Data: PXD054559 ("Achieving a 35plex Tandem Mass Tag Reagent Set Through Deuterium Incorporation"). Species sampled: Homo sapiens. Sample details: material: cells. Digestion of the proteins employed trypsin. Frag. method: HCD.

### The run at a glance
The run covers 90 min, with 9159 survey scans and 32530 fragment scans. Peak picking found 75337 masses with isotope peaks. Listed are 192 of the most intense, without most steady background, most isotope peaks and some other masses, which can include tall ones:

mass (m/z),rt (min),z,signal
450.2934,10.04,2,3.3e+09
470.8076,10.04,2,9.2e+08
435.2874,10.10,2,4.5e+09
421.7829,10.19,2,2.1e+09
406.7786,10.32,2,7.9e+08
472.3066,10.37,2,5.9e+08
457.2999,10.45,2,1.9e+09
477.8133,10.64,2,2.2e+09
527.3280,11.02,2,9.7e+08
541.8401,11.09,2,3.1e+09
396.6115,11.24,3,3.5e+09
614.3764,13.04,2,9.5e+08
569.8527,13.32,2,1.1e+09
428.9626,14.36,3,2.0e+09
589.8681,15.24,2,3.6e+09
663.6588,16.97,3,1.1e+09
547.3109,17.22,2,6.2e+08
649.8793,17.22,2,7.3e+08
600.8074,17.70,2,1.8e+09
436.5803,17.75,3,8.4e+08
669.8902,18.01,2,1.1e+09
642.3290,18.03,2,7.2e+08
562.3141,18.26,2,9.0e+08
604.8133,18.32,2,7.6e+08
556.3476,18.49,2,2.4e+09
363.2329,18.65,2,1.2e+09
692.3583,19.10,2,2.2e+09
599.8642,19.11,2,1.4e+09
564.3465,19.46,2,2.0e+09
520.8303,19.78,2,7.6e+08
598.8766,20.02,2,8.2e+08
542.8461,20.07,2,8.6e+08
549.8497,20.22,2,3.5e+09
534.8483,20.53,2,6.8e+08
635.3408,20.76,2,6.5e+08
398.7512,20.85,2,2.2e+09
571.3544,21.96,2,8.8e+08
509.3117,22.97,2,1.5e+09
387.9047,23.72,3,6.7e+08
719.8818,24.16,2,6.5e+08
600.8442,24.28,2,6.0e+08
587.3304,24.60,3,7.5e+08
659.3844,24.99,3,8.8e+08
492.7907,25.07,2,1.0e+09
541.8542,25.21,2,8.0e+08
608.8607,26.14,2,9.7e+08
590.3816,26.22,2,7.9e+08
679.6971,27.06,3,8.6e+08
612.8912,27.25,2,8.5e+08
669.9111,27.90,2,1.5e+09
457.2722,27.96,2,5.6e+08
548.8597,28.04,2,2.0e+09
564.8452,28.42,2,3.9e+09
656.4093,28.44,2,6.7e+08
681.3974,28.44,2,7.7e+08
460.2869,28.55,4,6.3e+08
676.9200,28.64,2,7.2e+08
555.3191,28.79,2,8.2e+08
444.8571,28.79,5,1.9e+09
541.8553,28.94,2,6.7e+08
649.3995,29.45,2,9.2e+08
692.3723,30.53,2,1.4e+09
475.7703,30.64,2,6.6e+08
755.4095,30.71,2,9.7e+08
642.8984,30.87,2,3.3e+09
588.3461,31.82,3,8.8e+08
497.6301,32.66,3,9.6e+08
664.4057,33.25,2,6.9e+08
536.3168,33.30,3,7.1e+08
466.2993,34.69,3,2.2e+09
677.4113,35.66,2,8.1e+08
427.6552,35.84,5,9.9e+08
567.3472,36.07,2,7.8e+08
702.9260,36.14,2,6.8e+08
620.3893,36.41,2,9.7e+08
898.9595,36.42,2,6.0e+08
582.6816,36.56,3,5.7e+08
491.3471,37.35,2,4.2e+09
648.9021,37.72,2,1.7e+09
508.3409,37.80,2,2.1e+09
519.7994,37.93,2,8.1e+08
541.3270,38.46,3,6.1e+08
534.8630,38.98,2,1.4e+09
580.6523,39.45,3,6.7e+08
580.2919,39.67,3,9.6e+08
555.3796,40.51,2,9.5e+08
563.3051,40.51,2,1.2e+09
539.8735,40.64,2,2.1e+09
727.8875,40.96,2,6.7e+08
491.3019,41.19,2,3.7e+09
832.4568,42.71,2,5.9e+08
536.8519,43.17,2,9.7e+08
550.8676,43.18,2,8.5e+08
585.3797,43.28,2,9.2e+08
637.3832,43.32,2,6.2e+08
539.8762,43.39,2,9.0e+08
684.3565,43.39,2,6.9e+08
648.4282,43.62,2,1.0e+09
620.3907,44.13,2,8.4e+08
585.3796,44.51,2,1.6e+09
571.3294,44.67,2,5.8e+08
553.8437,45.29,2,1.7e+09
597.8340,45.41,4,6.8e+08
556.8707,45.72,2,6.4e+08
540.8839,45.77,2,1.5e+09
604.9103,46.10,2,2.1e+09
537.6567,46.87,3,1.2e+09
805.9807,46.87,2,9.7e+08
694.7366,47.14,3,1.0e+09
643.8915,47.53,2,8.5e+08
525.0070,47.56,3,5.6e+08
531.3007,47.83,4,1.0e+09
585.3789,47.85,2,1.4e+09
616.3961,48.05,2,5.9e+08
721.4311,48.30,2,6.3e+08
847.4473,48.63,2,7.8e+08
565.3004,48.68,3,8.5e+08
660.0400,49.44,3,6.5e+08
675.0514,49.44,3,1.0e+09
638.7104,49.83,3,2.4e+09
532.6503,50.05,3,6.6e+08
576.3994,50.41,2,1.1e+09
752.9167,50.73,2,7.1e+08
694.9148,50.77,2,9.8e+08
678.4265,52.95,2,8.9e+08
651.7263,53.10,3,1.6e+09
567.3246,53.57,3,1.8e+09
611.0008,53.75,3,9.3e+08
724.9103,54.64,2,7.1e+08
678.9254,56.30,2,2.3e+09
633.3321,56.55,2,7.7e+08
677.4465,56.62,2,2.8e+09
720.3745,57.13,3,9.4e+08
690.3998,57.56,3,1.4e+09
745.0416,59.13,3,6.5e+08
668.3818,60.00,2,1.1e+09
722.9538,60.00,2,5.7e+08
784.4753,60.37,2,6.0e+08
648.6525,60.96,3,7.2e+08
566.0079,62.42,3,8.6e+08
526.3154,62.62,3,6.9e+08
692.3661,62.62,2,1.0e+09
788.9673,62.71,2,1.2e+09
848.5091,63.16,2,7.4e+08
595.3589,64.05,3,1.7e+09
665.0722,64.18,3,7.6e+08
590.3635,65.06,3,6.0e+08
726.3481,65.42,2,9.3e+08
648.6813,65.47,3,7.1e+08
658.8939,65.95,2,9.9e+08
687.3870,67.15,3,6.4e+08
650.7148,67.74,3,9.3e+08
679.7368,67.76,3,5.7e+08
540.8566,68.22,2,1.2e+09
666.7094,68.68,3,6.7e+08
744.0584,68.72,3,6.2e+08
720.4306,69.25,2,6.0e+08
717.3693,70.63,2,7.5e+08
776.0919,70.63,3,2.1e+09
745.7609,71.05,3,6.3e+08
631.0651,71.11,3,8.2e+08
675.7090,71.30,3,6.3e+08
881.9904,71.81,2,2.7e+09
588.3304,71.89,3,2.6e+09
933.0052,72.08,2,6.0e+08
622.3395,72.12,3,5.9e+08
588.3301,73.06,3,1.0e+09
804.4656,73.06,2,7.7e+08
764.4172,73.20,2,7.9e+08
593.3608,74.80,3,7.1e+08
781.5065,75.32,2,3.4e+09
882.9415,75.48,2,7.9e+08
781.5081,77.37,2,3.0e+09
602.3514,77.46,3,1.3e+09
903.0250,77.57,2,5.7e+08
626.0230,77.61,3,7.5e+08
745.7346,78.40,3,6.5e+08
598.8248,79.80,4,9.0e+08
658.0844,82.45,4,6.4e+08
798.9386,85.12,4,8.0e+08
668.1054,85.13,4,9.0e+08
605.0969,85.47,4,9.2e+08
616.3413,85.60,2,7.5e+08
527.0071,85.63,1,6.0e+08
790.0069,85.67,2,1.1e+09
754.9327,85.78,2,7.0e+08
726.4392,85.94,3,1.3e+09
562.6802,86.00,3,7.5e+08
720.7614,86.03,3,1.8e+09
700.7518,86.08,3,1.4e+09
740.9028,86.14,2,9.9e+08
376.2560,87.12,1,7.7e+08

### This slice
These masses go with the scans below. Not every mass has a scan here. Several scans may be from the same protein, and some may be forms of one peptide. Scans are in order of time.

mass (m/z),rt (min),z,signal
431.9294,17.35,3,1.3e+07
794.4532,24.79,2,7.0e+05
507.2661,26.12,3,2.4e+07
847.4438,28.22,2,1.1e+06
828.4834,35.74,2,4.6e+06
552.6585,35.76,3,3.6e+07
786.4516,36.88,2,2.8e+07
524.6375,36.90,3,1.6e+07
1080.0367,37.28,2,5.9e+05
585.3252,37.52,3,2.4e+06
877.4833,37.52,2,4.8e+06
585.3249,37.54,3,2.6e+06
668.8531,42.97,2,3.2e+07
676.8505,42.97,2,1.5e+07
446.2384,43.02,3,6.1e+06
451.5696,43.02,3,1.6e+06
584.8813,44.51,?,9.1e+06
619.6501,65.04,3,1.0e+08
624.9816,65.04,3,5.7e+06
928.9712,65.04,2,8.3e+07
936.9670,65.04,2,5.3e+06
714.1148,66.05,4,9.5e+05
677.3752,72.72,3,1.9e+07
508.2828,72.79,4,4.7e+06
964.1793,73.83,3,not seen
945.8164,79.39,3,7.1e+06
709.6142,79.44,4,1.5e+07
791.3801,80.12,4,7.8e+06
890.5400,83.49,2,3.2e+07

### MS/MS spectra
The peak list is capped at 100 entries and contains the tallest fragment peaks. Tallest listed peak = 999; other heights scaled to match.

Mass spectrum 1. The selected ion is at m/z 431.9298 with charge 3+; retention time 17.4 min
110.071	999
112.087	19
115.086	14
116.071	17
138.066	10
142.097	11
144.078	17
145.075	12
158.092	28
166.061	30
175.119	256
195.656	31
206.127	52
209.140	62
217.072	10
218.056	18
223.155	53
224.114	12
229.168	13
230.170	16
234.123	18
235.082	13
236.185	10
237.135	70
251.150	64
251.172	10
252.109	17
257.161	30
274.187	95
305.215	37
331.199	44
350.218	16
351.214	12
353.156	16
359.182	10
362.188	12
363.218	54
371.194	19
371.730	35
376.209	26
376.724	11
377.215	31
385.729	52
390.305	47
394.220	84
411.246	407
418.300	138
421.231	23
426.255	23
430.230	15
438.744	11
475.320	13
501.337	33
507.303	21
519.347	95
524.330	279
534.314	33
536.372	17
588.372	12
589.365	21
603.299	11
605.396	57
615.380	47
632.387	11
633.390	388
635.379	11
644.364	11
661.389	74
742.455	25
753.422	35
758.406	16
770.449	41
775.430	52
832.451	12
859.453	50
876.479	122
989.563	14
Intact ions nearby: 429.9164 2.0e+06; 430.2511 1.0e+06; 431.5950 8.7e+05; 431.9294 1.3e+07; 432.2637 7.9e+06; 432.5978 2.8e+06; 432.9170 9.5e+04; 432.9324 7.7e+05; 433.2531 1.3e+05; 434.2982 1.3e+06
Assignment: [+304.2071]-ITNHIHVR
ID confidence: 99%
Assigned peaks: 110.071 imm(H), 112.087 imm(R-NH3), 158.092 y1-NH3, 175.119 y1, 206.127 y3++, 209.140 HV-CO internal, 223.155 HI-CO internal, 224.114 NH-CO internal, 237.135 HV internal, 251.150 HI internal, 252.109 NH internal, 257.161 y2-NH3, 274.187 y2, 305.215 intact tag, 331.199 y5++, 350.218 IHV internal, 353.156 TNH internal, 376.724 b4-H2O++, 377.215 b4-NH3++, 385.729 b4++, 390.305 a1, 394.220 y3-NH3, 411.246 y3, 418.300 b1, 426.255 precursor-NH3+++, 430.230 y7-NH3++, 438.744 y7++, 501.337 b2-H2O, 507.303 y4-NH3, 519.347 b2, 524.330 y4, 605.396 a3, 615.380 b3-H2O, 633.390 b3, 644.364 y5-NH3, 661.389 y5, 742.455 a4, 753.422 b4-NH3, 758.406 y6-NH3, 770.449 b4, 775.430 y6, 859.453 y7-NH3, 876.479 y7

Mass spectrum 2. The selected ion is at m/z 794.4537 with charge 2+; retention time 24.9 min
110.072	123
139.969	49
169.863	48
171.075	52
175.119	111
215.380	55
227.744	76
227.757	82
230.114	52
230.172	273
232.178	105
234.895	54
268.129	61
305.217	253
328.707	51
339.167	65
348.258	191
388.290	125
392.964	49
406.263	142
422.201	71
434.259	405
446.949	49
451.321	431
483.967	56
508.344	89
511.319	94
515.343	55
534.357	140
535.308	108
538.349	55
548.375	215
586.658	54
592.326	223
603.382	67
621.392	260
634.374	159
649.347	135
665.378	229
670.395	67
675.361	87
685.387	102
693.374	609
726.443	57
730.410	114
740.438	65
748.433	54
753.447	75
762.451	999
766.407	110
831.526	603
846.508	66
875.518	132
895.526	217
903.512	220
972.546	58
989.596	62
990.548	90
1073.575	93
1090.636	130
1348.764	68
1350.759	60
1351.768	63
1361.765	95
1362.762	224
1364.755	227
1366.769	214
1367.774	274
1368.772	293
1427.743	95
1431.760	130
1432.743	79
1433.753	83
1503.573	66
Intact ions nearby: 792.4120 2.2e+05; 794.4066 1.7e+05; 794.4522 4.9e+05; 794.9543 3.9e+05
Assignment: [+304.2071]-ETGTPISM[+15.9949]K[+304.2071]
ID confidence: 90%
Assigned peaks: 305.217 intact tag, 406.263 a1, 434.259 b1, 451.321 y1, 534.357 y2-CH4SO, 535.308 b2, 592.326 b3, 621.392 y3-CH4SO, 665.378 a4, 675.361 b4-H2O, 685.387 y3, 693.374 b4, 762.451 precursor-CH4SO++, 831.526 y5-CH4SO, 875.518 a6, 895.526 y5, 903.512 b6, 972.546 b7-H2O, 989.596 y7-CH4SO, 990.548 b7, 1073.575 b8-CH4SO

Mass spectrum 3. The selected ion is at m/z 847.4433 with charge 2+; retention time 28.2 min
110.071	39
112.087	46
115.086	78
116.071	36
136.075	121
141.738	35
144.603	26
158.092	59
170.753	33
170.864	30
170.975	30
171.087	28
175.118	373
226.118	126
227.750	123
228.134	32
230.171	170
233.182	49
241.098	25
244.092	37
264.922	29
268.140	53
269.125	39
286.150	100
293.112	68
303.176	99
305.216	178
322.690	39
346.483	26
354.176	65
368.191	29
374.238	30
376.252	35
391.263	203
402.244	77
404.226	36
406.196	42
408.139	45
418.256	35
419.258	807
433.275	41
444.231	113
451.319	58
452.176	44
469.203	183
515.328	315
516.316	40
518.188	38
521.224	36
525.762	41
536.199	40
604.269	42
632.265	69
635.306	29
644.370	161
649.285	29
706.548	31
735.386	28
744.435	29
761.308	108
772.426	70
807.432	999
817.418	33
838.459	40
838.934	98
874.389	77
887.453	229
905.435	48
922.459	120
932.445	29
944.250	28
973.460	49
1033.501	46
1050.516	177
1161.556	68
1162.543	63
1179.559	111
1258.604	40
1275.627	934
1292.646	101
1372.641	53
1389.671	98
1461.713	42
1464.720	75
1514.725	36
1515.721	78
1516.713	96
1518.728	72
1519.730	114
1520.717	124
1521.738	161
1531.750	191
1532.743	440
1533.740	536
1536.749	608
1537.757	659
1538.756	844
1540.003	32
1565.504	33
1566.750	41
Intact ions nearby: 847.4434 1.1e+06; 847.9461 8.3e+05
Assignment: [+304.2071]-NPQQDYELVQR
ID confidence: 99%
Assigned peaks: 112.087 imm(R-NH3), 136.075 imm(Y), 158.092 y1-NH3, 175.118 y1, 226.118 PQ internal, 228.134 VQ internal, 244.092 QD internal, 286.150 y2-NH3, 293.112 YE internal, 303.176 y2, 305.216 intact tag, 322.690 y5++, 354.176 PQQ internal, 391.263 a1, 402.244 y3, 404.226 y6++, 406.196 YEL internal, 408.139 DYE internal, 419.258 b1, 469.203 PQQD internal, 515.328 y4, 516.316 b2, 521.224 DYEL internal, 525.762 y8++, 536.199 QDYE internal, 632.265 PQQDY internal, 644.370 b3, 744.435 a4, 761.308 PQQDYE internal, 772.426 b4, 807.432 y6, 838.934 precursor-NH3++, 887.453 b5, 905.435 y7-NH3, 922.459 y7, 1033.501 b6-NH3, 1050.516 b6, 1161.556 b7-H2O, 1162.543 b7-NH3, 1179.559 b7, 1258.604 y10-NH3, 1275.627 y10, 1292.646 b8

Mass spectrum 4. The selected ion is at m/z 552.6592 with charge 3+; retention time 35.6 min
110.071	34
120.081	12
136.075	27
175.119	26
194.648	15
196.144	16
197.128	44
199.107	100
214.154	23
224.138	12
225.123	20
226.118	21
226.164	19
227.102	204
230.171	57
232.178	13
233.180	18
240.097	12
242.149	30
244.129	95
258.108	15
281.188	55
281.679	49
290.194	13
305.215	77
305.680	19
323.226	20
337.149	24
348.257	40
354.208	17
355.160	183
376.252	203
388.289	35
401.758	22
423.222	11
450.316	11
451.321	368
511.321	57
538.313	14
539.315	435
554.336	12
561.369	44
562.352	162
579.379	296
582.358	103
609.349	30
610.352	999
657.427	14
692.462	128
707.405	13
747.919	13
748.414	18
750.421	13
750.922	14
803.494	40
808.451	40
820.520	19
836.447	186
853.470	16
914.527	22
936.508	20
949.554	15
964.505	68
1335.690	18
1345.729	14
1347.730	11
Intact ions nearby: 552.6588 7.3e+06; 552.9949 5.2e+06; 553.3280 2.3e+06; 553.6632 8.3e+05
Assignment: [+304.2071]-AYAPEQLQK[+304.2071]
ID confidence: 99%
Assigned peaks: 136.075 imm(Y), 199.107 PE-CO internal, 214.154 QL-CO internal, 226.164 y1++, 227.102 PE internal, 240.097 EQ-H2O internal, 242.149 QL internal, 258.108 EQ internal, 281.679 y2-NH3++, 290.194 y2++, 305.215 intact tag, 337.149 PEQ-H2O internal, 348.257 a1, 355.160 PEQ internal, 376.252 b1, 451.321 y1, 511.321 a2, 539.315 b2, 561.369 y2-H2O, 562.352 y2-NH3, 579.379 y2, 582.358 a3, 610.352 b3, 692.462 y3, 707.405 b4, 803.494 y4-NH3, 808.451 a5, 820.520 y4, 836.447 b5, 936.508 a6, 964.505 b6

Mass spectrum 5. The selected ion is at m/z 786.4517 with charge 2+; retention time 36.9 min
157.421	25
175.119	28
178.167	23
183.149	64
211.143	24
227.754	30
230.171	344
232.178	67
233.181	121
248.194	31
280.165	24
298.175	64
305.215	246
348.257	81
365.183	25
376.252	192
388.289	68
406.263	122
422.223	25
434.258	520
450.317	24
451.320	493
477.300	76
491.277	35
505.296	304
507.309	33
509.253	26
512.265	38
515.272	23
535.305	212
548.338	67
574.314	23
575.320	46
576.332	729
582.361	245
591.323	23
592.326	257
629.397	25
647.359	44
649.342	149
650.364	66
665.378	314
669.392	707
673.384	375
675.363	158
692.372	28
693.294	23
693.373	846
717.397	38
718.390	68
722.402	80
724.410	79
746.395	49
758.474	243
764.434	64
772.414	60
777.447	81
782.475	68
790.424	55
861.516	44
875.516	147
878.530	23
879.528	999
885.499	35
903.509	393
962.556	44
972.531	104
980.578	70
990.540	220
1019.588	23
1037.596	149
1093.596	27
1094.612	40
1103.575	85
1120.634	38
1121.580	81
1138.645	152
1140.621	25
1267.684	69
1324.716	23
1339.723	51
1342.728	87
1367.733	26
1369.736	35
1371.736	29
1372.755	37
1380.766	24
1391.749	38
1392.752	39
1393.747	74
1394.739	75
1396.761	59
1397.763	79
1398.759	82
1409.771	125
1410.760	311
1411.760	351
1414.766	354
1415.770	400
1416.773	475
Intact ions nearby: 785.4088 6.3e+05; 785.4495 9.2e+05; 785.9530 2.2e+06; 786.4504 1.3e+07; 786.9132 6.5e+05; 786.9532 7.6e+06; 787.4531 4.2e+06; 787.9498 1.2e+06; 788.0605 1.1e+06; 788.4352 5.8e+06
Against scan 2, this peptide measures about 16.00 Da lighter. Shared peaks include that scan's b1, b2, b3, b4, b6, b7 and y1. Moved by the same mass: scan 2's y3 to 669.392, y5 to 879.528.
Assignment: [+304.2071]-ETGTPISMK[+304.2071]
ID confidence: 99%
Assigned peaks: 183.149 PI-CO internal, 211.143 PI internal, 280.165 PIS-H2O internal, 298.175 PIS internal, 305.215 intact tag, 406.263 a1, 434.258 b1, 451.320 y1, 507.309 a2, 535.305 b2, 574.314 b3-H2O, 582.361 y2, 592.326 b3, 665.378 a4, 669.392 y3, 675.363 b4-H2O, 693.373 b4, 772.414 b5-H2O, 777.447 precursor-H2O++, 782.475 y4, 790.424 b5, 861.516 y5-H2O, 875.516 a6, 879.528 y5, 885.499 b6-H2O, 903.509 b6, 972.531 b7-H2O, 980.578 y6, 990.540 b7, 1019.588 y7-H2O, 1037.596 y7, 1103.575 b8-H2O, 1120.634 y8-H2O, 1121.580 b8, 1138.645 y8

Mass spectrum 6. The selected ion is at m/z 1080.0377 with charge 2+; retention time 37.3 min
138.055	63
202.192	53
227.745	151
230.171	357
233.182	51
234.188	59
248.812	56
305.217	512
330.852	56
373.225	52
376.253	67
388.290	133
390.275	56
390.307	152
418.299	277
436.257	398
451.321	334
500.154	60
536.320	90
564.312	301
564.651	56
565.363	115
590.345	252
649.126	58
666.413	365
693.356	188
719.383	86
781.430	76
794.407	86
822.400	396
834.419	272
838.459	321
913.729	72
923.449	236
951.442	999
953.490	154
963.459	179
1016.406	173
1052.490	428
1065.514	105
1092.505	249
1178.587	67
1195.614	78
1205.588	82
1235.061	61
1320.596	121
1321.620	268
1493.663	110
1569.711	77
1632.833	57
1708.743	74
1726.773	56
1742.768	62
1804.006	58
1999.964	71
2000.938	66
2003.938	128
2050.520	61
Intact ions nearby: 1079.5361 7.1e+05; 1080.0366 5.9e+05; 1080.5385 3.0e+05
Assignment: [+304.2071]-LGDEDEEIDGDTNK[+304.2071] selected as M+1
ID confidence: 99%
Assigned peaks: 305.217 intact tag, 390.307 a1, 418.299 b1, 451.321 y1, 565.363 y2, 590.345 b3, 666.413 y3, 719.383 b4, 781.430 y4, 834.419 b5, 838.459 y5, 953.490 y6, 963.459 b6, 1092.505 b7, 1178.587 y8-NH3, 1195.614 y8, 1205.588 b8

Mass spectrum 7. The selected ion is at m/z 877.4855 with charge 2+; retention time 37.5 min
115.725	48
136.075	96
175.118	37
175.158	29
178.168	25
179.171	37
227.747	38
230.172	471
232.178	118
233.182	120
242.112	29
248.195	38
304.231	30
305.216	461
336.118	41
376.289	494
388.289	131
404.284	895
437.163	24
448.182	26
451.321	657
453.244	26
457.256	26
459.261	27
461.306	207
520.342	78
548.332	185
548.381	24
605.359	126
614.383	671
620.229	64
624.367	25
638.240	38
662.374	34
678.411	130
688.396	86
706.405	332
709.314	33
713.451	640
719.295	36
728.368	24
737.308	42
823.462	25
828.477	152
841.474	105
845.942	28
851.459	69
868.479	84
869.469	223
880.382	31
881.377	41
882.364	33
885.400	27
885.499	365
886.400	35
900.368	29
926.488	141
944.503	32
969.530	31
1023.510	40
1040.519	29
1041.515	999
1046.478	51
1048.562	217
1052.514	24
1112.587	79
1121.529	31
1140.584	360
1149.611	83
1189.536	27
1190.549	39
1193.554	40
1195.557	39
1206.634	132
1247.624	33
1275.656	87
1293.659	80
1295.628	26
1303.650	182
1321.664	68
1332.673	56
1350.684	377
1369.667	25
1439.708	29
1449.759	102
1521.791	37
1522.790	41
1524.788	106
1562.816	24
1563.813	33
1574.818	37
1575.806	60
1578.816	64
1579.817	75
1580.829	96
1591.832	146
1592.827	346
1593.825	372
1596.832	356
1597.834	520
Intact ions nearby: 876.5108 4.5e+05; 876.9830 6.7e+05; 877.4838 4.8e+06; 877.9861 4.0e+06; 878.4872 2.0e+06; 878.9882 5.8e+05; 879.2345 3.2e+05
Assignment: [+304.2071]-VGSGTYGDVYK[+304.2071]
ID confidence: 99%
Assigned peaks: 136.075 imm(Y), 305.216 intact tag, 336.118 YGD internal, 376.289 a1, 404.284 b1, 437.163 TYGD internal, 451.321 y1, 461.306 b2, 520.342 a3, 548.332 b3, 605.359 b4, 614.383 y2, 678.411 a5, 688.396 b5-H2O, 706.405 b5, 713.451 y3, 828.477 y4, 841.474 a6, 851.459 b6-H2O, 868.479 precursor-H2O++, 869.469 b6, 885.499 y5, 926.488 b7, 1023.510 b8-H2O, 1041.515 b8, 1048.562 y6, 1112.587 a9, 1140.584 b9, 1149.611 y7, 1206.634 y8, 1275.656 y9-H2O, 1293.659 y9, 1303.650 b10, 1332.673 y10-H2O, 1350.684 y10

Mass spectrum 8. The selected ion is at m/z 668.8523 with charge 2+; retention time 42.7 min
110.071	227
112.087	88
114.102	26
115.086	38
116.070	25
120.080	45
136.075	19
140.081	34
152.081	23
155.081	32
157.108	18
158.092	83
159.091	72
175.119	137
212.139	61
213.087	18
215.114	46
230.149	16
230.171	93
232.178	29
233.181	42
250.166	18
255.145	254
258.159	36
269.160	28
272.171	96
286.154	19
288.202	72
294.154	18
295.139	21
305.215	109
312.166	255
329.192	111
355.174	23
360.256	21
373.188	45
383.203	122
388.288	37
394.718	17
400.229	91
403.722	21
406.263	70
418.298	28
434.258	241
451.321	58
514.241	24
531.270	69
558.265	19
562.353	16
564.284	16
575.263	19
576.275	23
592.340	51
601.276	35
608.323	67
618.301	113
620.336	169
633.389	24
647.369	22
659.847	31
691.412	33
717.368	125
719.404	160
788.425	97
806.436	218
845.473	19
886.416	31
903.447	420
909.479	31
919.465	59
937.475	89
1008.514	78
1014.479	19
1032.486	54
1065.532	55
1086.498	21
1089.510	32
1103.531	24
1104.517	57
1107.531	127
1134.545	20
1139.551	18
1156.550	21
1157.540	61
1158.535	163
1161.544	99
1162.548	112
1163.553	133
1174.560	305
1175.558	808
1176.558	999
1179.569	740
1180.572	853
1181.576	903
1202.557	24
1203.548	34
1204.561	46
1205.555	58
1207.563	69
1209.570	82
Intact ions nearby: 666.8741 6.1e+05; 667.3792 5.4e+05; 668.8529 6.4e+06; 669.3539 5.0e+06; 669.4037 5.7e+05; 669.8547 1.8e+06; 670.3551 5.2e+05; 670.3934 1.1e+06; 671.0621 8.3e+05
Assignment: [+304.2071]-EWVSMAGPR
ID confidence: 99%
Assigned peaks: 112.087 imm(R-NH3), 157.108 y1-H2O, 158.092 y1-NH3, 159.091 imm(W), 175.119 y1, 255.145 y2-NH3, 272.171 y2, 305.215 intact tag, 312.166 y3-NH3, 329.192 y3, 355.174 WVS-H2O internal, 373.188 WVS internal, 383.203 y4-NH3, 400.229 y4, 406.263 a1, 434.258 b1, 514.241 y5-NH3, 531.270 y5, 592.340 a2, 601.276 y6-NH3, 618.301 y6, 620.336 b2, 659.847 precursor-H2O++, 691.412 a3, 717.368 y7, 719.404 b3, 788.425 b4-H2O, 806.436 b4, 886.416 y8-NH3, 903.447 y8, 909.479 a5, 919.465 b5-H2O, 937.475 b5, 1008.514 b6, 1065.532 b7

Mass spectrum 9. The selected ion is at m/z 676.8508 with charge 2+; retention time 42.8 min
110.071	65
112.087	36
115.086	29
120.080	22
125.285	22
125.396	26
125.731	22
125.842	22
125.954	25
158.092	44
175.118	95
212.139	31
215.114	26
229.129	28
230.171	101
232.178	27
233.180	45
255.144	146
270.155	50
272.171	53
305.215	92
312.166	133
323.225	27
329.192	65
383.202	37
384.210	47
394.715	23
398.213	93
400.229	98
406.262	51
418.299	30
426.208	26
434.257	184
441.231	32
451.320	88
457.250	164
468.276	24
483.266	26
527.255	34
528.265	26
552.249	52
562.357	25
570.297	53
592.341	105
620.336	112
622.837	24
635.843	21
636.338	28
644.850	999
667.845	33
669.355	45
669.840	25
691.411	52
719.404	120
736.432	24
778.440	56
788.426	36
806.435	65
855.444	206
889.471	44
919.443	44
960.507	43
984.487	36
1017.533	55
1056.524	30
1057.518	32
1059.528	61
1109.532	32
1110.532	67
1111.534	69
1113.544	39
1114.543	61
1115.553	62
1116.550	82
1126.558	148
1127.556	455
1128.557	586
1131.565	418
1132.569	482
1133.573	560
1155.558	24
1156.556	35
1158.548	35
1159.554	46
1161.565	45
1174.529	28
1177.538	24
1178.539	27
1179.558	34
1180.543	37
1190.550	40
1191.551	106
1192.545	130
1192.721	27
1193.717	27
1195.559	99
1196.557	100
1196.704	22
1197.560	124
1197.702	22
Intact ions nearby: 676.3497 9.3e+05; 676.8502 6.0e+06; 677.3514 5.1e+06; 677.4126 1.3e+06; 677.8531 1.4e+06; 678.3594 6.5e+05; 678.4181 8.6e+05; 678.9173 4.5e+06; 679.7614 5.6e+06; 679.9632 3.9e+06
Compared with scan 8, this peptide measures about 16.00 Da heavier. Recurring here: scan 8's b1, b2, b3, b4, y1, y2, y3 and y4. Moved by the same mass: that scan's y8 to 919.443.
Assignment: [+304.2071]-EWVSM[+15.9949]AGPR
ID confidence: 99%
Assigned peaks: 112.087 imm(R-NH3), 158.092 y1-NH3, 175.118 y1, 255.144 y2-NH3, 272.171 y2, 305.215 intact tag, 312.166 y3-NH3, 329.192 y3, 383.202 y4-NH3, 400.229 y4, 406.262 a1, 434.257 b1, 483.266 y5-CH4SO, 570.297 y6-CH4SO, 592.341 a2, 620.336 b2, 644.850 precursor-CH4SO++, 667.845 precursor-H2O++, 691.411 a3, 719.404 b3, 778.440 a4, 788.426 b4-H2O, 806.435 b4, 855.444 y8-CH4SO, 889.471 b5-CH4SO, 919.443 y8, 960.507 b6-CH4SO, 1017.533 b7-CH4SO

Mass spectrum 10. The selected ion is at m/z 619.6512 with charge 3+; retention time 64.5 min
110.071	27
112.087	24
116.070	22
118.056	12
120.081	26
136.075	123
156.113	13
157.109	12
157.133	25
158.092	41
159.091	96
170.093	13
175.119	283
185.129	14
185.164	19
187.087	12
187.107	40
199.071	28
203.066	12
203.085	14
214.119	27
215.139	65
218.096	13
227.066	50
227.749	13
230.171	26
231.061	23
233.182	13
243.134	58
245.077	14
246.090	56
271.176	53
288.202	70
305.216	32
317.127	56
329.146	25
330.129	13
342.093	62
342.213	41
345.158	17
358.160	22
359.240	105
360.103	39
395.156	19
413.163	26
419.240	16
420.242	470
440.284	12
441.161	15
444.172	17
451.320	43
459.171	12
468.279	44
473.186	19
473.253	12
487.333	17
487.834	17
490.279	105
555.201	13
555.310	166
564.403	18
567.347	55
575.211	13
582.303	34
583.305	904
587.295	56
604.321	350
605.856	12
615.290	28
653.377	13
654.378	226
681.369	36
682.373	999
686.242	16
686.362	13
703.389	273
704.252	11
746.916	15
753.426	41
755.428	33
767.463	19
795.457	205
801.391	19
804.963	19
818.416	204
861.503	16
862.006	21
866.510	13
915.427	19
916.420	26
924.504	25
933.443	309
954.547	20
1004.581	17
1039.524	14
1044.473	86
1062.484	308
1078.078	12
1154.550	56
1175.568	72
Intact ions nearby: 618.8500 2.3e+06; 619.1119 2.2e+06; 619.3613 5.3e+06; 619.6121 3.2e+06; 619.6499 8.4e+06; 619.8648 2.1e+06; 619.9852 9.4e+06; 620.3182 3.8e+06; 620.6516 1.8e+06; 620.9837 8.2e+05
Assignment: [+304.2071]-DYVIEDDVNMAIR
ID confidence: 99%
Assigned peaks: 112.087 imm(R-NH3), 136.075 imm(Y), 157.109 y1-H2O, 157.133 AI-CO internal, 158.092 y1-NH3, 175.119 y1, 185.129 AI internal, 203.066 DD-CO internal, 203.085 MA internal, 214.119 VN internal, 215.139 IE-CO internal, 218.096 NM-CO internal, 227.066 ED-H2O internal, 231.061 DD internal, 243.134 IE internal, 245.077 ED internal, 246.090 NM internal, 271.176 y2-NH3, 288.202 y2, 305.216 intact tag, 317.127 NMA internal, 329.146 DVN internal, 330.129 DDV internal, 342.093 EDD-H2O internal, 342.213 y3-NH3, 345.158 VNM internal, 358.160 IED internal, 359.240 y3, 360.103 EDD internal, 420.242 b1, 444.172 DDVN internal, 459.171 EDDV internal, 473.186 IEDD internal, 473.253 y4-NH3, 490.279 y4, 555.310 a2, 583.305 b2, 587.295 y5-NH3, 604.321 y5, 654.378 a3, 682.373 b3, 686.362 y6-NH3, 703.389 y6, 767.463 a4, 795.457 b4, 801.391 y7-NH3, 818.416 y7, 915.427 y8-H2O, 916.420 y8-NH3, 924.504 b5, 933.443 y8, 1039.524 b6, 1044.473 y9-H2O, 1062.484 y9, 1154.550 b7, 1175.568 y10

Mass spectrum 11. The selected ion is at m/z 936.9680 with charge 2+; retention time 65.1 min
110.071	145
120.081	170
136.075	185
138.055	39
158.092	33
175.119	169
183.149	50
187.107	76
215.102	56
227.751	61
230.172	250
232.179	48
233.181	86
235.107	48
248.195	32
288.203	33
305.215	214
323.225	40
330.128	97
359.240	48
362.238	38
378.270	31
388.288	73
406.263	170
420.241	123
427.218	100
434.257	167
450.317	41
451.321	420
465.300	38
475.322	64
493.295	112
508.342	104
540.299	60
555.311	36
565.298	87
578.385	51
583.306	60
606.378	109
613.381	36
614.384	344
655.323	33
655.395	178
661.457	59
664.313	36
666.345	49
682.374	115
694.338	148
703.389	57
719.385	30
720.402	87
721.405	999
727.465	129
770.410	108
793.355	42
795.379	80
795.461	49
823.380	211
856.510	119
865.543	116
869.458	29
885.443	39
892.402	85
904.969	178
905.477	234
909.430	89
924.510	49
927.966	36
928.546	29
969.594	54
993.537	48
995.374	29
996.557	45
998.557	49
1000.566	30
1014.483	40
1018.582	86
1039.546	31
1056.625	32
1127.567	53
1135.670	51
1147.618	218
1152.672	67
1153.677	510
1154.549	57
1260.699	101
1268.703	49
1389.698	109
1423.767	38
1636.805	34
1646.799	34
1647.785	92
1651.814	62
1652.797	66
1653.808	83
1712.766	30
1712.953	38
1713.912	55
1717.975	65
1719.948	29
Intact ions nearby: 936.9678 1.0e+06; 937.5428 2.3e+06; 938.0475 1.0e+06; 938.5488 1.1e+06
Relative to scan 10, the neutral mass is about 15.99 Da heavier. Shared peaks include scan 10's b2, b3, b4, b5, b7, y1, y2 and y3. Shifted by that mass: that scan's y6 to 719.385.
Assignment: [+304.2071]-DYVIEDDVNM[+15.9949]AIR
ID confidence: 90%
Assigned peaks: 136.075 imm(Y), 158.092 y1-NH3, 175.119 y1, 288.203 y2, 305.215 intact tag, 359.240 y3, 420.241 b1, 555.311 a2, 565.298 b2-H2O, 583.306 b2, 682.374 b3, 719.385 y6, 770.410 y7-CH4SO, 795.461 b4, 885.443 y8-CH4SO, 904.969 precursor-CH4SO++, 905.477 precursor-CH4SO++ isotope, 924.510 b5, 927.966 precursor-H2O++, 1014.483 y9-CH4SO, 1127.567 y10-CH4SO, 1154.549 b7, 1389.698 y12-CH4SO
Further peaks fit a co-eluting peptide: [+304.2071]-TSLDPSLEIYK[+304.2071]/2 at m/z 937.54, with 451.321 y1, 493.295 b2, 606.378 b3, 614.384 y2, 721.405 b4, 727.465 y3, 856.510 y4, 969.594 y5, 1056.625 y6, 1147.618 b8, 1153.677 y7, 1260.699 b9, 1268.703 y8, 1423.767 b10

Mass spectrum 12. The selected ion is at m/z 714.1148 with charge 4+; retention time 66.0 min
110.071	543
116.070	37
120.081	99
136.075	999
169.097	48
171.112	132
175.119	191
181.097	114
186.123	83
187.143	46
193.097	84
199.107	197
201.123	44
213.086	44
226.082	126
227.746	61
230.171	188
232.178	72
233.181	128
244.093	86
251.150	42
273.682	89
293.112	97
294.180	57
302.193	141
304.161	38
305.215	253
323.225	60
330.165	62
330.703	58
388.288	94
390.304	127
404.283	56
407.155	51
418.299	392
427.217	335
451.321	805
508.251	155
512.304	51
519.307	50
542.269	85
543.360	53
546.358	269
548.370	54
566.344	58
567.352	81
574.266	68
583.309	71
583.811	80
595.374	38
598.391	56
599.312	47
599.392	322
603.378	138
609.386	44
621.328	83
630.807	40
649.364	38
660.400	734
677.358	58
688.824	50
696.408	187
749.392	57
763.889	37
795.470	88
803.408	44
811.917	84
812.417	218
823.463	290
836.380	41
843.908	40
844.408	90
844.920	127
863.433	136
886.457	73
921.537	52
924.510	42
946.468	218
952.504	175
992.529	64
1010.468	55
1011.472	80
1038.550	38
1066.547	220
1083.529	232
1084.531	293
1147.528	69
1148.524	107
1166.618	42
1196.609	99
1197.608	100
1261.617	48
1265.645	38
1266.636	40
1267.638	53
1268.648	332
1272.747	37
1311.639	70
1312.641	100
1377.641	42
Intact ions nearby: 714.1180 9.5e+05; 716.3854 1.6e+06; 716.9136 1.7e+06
Assignment: [+304.2071]-IQGGYENVPTIDIHM[+15.9949]NQIGFER selected as M+2
ID confidence: 99%
Assigned peaks: 110.071 imm(H), 120.081 imm(F), 136.075 imm(Y), 175.119 y1, 304.161 y2, 305.215 intact tag, 330.165 TID internal, 390.304 a1, 407.155 YEN internal, 418.299 b1, 427.217 PTID internal, 508.251 y4, 542.269 y9-CH4SO++, 546.358 b2, 574.266 y9++, 603.378 b3, 621.328 y5, 630.807 y10++, 660.400 b4, 677.358 PTIDIH internal, 749.392 y6, 795.470 a5, 811.917 y14-CH4SO++, 812.417 y14-CH4SO++ isotope, 823.463 b5, 843.908 y14++, 844.408 y14++ isotope, 863.433 y7, 924.510 a6, 946.468 y8-CH4SO, 952.504 b6, 1010.468 y8, 1011.472 y8 isotope, 1038.550 a7, 1066.547 b7, 1083.529 y9-CH4SO, 1084.531 y9-CH4SO isotope, 1147.528 y9, 1148.524 y9 isotope, 1196.609 y10-CH4SO, 1197.608 y10-CH4SO isotope, 1265.645 b20-H2O++, 1311.639 y11-CH4SO, 1312.641 y11-CH4SO isotope

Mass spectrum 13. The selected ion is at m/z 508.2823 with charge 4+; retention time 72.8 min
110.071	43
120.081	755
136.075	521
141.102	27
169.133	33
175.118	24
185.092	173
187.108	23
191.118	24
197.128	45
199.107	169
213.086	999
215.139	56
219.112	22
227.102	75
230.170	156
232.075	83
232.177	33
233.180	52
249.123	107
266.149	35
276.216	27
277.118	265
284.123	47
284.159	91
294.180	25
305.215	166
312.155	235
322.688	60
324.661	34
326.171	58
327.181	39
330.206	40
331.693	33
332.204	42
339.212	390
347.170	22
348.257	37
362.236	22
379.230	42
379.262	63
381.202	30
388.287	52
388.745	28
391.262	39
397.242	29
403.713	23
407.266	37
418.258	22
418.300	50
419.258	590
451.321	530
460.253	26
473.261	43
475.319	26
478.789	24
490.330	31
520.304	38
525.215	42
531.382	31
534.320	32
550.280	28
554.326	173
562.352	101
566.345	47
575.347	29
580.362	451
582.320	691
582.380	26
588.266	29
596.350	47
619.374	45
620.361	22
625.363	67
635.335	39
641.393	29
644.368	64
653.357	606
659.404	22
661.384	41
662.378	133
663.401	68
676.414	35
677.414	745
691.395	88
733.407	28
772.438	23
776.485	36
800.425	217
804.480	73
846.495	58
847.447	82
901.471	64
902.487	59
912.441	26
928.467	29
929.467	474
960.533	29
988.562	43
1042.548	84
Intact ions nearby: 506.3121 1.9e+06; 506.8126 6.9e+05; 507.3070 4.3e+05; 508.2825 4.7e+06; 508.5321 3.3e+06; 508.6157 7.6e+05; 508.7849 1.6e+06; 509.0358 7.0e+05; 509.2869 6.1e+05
Assignment: [+304.2071]-NYAFEIPDVPEK[+304.2071]
ID confidence: 99%
Assigned peaks: 120.081 imm(F), 136.075 imm(Y), 169.133 VP-CO internal, 185.092 PD-CO internal, 191.118 AF-CO internal, 197.128 VP internal, 199.107 PE-CO internal, 213.086 PD internal, 219.112 AF internal, 227.102 PE internal, 249.123 FE-CO internal, 277.118 FE internal, 305.215 intact tag, 312.155 PDV internal, 326.171 IPD internal, 330.206 y3-H2O++, 339.212 y3++, 388.745 y4++, 391.262 a1, 419.258 b1, 451.321 y1, 554.326 a2, 562.352 y2-H2O, 580.362 y2, 582.320 b2, 625.363 a3, 653.357 b3, 659.404 y3-H2O, 677.414 y3, 776.485 y4, 800.425 b4, 901.471 a5, 912.441 b5-NH3, 929.467 b5, 988.562 y6, 1042.548 b6

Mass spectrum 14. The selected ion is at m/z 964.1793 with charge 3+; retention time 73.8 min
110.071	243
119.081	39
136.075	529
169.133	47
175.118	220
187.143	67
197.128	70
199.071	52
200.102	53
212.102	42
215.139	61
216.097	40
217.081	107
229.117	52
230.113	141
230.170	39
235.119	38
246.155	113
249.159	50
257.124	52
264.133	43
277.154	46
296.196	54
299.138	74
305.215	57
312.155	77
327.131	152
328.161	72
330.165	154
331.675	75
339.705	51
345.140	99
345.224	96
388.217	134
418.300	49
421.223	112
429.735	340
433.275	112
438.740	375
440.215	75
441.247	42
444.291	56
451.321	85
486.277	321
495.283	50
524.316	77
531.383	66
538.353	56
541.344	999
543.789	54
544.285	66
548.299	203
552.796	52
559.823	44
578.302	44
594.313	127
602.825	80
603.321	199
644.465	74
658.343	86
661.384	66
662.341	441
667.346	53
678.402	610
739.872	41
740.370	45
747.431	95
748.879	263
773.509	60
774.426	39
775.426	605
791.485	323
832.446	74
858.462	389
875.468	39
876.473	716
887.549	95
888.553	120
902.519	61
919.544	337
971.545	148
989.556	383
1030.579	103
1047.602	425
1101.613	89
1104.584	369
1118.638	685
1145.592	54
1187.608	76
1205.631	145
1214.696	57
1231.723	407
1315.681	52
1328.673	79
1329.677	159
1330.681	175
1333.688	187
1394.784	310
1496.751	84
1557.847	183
Assignment: [+304.2071]-QDNLTIDTQYYLAQQIHPVVAR
ID confidence: 99%
Assigned peaks: 110.071 imm(H), 136.075 imm(Y), 169.133 PV-CO internal, 175.118 y1, 187.143 LT-CO internal, 197.128 PV internal, 199.071 DT-H2O internal, 200.102 AQ internal, 212.102 TQ-H2O internal, 215.139 LT internal, 217.081 DT internal, 229.117 ID internal, 230.113 TQ internal, 235.119 HP internal, 246.155 y2, 249.159 YL-CO internal, 257.124 QQ internal, 277.154 YL internal, 296.196 PVV internal, 299.138 YY-CO internal, 305.215 intact tag, 312.155 TID-H2O internal, 327.131 YY internal, 328.161 AQQ internal, 330.165 TID internal, 339.705 y6++, 345.140 DTQ internal, 345.224 y3, 433.275 b1, 440.215 YYL internal, 441.247 LAQQ internal, 444.291 y4, 541.344 y5, 548.299 b2, 559.823 y10++, 662.341 b3, 678.402 y6, 747.431 a4, 775.426 b4, 791.485 y7, 858.462 b5-H2O, 876.473 b5, 902.519 y8-NH3, 919.544 y8, 971.545 b6-H2O, 989.556 b6, 1030.579 y9-NH3, 1047.602 y9, 1101.613 y10-NH3, 1104.584 b7, 1118.638 y10, 1187.608 b8-H2O, 1205.631 b8, 1214.696 y11-NH3, 1231.723 y11, 1315.681 b9-H2O, 1333.688 b9, 1394.784 y12, 1496.751 b10, 1557.847 y13

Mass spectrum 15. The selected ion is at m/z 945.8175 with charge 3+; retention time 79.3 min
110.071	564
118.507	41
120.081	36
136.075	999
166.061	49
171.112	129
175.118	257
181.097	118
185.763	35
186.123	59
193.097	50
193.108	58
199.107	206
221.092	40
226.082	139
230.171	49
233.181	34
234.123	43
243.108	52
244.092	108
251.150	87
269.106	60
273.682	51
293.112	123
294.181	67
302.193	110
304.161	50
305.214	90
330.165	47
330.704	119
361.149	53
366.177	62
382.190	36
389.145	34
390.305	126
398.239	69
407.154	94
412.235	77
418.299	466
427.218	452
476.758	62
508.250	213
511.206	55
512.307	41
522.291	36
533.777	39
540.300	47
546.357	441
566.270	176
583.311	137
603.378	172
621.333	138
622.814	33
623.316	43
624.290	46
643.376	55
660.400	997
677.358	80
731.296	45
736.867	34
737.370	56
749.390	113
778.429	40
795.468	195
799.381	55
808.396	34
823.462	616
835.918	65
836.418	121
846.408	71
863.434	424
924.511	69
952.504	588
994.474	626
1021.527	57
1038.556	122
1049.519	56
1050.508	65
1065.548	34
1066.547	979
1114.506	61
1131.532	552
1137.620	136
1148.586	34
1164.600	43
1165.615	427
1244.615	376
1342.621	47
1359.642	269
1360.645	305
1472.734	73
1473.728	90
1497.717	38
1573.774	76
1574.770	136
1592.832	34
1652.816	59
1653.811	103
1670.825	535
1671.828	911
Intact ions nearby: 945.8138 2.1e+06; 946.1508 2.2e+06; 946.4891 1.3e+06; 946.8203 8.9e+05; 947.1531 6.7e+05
Assignment: [+304.2071]-IQGGYENVPTIDIHMNQIGFER
ID confidence: 99%
Assigned peaks: 110.071 imm(H), 120.081 imm(F), 136.075 imm(Y), 171.112 IG internal, 175.118 y1, 181.097 PT-H2O internal, 193.097 GY-CO internal, 199.107 PT internal, 221.092 GY internal, 226.082 EN-H2O internal, 243.108 NQ internal, 244.092 EN internal, 251.150 IH internal, 269.106 HM internal, 293.112 YE internal, 304.161 y2, 305.214 intact tag, 330.165 TID internal, 366.177 DIH internal, 382.190 IHM internal, 389.145 YEN-H2O internal, 390.305 a1, 407.154 YEN internal, 418.299 b1, 427.218 PTID internal, 508.250 y4, 511.206 HMNQ internal, 540.300 PTIDI internal, 546.357 b2, 566.270 y9++, 603.378 b3, 621.333 y5, 622.814 y10++, 623.316 y10++ isotope, 643.376 b4-NH3, 660.400 b4, 677.358 PTIDIH internal, 736.867 y12++, 737.370 y12++ isotope, 749.390 y6, 795.468 a5, 823.462 b5, 835.918 y14++, 836.418 y14++ isotope, 846.408 y7-NH3, 863.434 y7, 924.511 a6, 952.504 b6, 994.474 y8, 1038.556 a7, 1049.519 b7-NH3, 1066.547 b7, 1114.506 y9-NH3, 1131.532 y9, 1137.620 a8, 1148.586 b8-NH3, 1164.600 b18++, 1165.615 b8, 1244.615 y10, 1342.621 y11-NH3, 1359.642 y11, 1360.645 y11 isotope, 1472.734 y12, 1473.728 y12 isotope, 1573.774 y13, 1574.770 y13 isotope, 1652.816 y14-H2O, 1653.811 y14-NH3, 1670.825 y14, 1671.828 y14 isotope

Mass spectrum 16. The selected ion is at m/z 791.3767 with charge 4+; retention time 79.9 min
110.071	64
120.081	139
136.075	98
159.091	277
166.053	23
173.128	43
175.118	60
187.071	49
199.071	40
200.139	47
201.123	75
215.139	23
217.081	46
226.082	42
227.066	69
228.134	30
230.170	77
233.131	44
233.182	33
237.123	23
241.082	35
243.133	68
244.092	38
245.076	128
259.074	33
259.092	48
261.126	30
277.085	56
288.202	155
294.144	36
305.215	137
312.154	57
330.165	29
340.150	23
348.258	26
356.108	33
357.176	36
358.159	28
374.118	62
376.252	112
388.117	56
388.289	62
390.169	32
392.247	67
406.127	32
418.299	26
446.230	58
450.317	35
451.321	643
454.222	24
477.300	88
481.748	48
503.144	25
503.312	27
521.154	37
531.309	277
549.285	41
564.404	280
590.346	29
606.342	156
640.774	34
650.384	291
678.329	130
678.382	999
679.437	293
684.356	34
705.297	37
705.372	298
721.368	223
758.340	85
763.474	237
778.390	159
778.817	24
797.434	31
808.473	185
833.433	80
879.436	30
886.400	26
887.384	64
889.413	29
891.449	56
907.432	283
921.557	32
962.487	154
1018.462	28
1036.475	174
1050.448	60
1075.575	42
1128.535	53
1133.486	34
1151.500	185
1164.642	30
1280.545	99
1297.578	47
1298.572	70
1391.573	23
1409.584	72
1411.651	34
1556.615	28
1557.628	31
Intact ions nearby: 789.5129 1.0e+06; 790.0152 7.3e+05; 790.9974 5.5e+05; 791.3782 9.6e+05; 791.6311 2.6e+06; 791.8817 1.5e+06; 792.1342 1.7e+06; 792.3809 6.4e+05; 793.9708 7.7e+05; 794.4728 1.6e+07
Assignment: [+304.2071]-ATEDGEEDEEM[+15.9949]IESIENLEDLK[+304.2071]
ID confidence: 99%
Assigned peaks: 305.215 intact tag, 312.154 IES-H2O internal, 330.165 IES internal, 340.150 LED-H2O internal, 348.258 a1, 356.108 EED-H2O internal, 357.176 IEN internal, 358.159 LED internal, 374.118 EED internal, 376.252 b1, 388.117 EEM[+15.9949]-H2O internal, 390.169 EM[+15.9949]I internal, 406.127 EEM[+15.9949] internal, 451.321 y1, 477.300 b2, 521.154 DEEM[+15.9949] internal, 564.404 y2, 606.342 b3, 679.437 y3, 721.368 b4, 778.390 b5, 808.473 y4, 879.436 a6, 907.432 b6, 921.557 y5, 1018.462 b7-H2O, 1036.475 b7, 1128.535 y16++, 1133.486 b8-H2O, 1151.500 b8, 1164.642 y7, 1280.545 b9, 1391.573 b10-H2O, 1409.584 b10, 1556.615 b11, 1557.628 b11 isotope

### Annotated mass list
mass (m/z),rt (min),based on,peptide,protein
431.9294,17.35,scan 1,[+304.2071]-ITNHIHVR,MCM2
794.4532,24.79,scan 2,[+304.2071]-ETGTPISM[+15.9949]K[+304.2071],POLA1
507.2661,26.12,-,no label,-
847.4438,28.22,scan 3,[+304.2071]-NPQQDYELVQR,MAP4K5
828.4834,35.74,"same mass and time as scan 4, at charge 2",[+304.2071]-AYAPEQLQK[+304.2071],POLA1
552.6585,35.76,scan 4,[+304.2071]-AYAPEQLQK[+304.2071],POLA1
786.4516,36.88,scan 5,[+304.2071]-ETGTPISMK[+304.2071],POLA1
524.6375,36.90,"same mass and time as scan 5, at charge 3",[+304.2071]-ETGTPISMK[+304.2071],POLA1
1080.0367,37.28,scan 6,[+304.2071]-LGDEDEEIDGDTNK[+304.2071] selected as M+1,POLA1
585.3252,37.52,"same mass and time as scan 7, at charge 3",[+304.2071]-VGSGTYGDVYK[+304.2071],MAP4K5
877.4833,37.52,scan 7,[+304.2071]-VGSGTYGDVYK[+304.2071],MAP4K5
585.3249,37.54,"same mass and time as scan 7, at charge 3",[+304.2071]-VGSGTYGDVYK[+304.2071],MAP4K5
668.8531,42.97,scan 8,[+304.2071]-EWVSMAGPR,MCM2
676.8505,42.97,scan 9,[+304.2071]-EWVSM[+15.9949]AGPR,MCM2
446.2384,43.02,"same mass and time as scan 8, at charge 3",[+304.2071]-EWVSMAGPR,MCM2
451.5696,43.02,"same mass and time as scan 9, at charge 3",[+304.2071]-EWVSM[+15.9949]AGPR,MCM2
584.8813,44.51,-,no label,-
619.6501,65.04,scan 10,[+304.2071]-DYVIEDDVNMAIR,MCM2
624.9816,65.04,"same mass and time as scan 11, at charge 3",[+304.2071]-DYVIEDDVNM[+15.9949]AIR,MCM2
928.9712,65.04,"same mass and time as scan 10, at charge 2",[+304.2071]-DYVIEDDVNMAIR,MCM2
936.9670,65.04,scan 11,[+304.2071]-DYVIEDDVNM[+15.9949]AIR,MCM2
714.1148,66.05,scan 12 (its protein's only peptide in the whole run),[+304.2071]-IQGGYENVPTIDIHM[+15.9949]NQIGFER selected as M+2,PLOD1 (rests on one peptide)
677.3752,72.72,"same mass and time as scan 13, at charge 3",[+304.2071]-NYAFEIPDVPEK[+304.2071],POLA1
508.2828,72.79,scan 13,[+304.2071]-NYAFEIPDVPEK[+304.2071],POLA1
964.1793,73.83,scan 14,[+304.2071]-QDNLTIDTQYYLAQQIHPVVAR,POLA1
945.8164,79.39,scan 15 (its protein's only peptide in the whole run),[+304.2071]-IQGGYENVPTIDIHMNQIGFER,PLOD1 (rests on one peptide)
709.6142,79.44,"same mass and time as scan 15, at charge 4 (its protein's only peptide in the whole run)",[+304.2071]-IQGGYENVPTIDIHMNQIGFER,PLOD1 (rests on one peptide)
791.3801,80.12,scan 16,[+304.2071]-ATEDGEEDEEM[+15.9949]IESIENLEDLK[+304.2071],MCM2
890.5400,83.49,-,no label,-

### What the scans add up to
- Scans 1, 8, 9, 10, 11 and 16: 4 peptides of DNA replication licensing factor MCM2 (MCM2, P49736). These scans cover residues 157-178, 184-192, 277-284 and 784-796 of its 904 residues.
- Scans 2, 4, 5, 6, 13 and 14: 5 peptides of DNA polymerase alpha catalytic subunit (POLA1, P09884). These scans cover residues 403-411, 438-449, 816-829 and 1192-1222 of its 1462 residues.
- Scans 3 and 7: 2 peptides of Mitogen-activated protein kinase kinase kinase kinase 5 (MAP4K5, Q9Y4K4). These scans cover residues 15-36 of its 846 residues.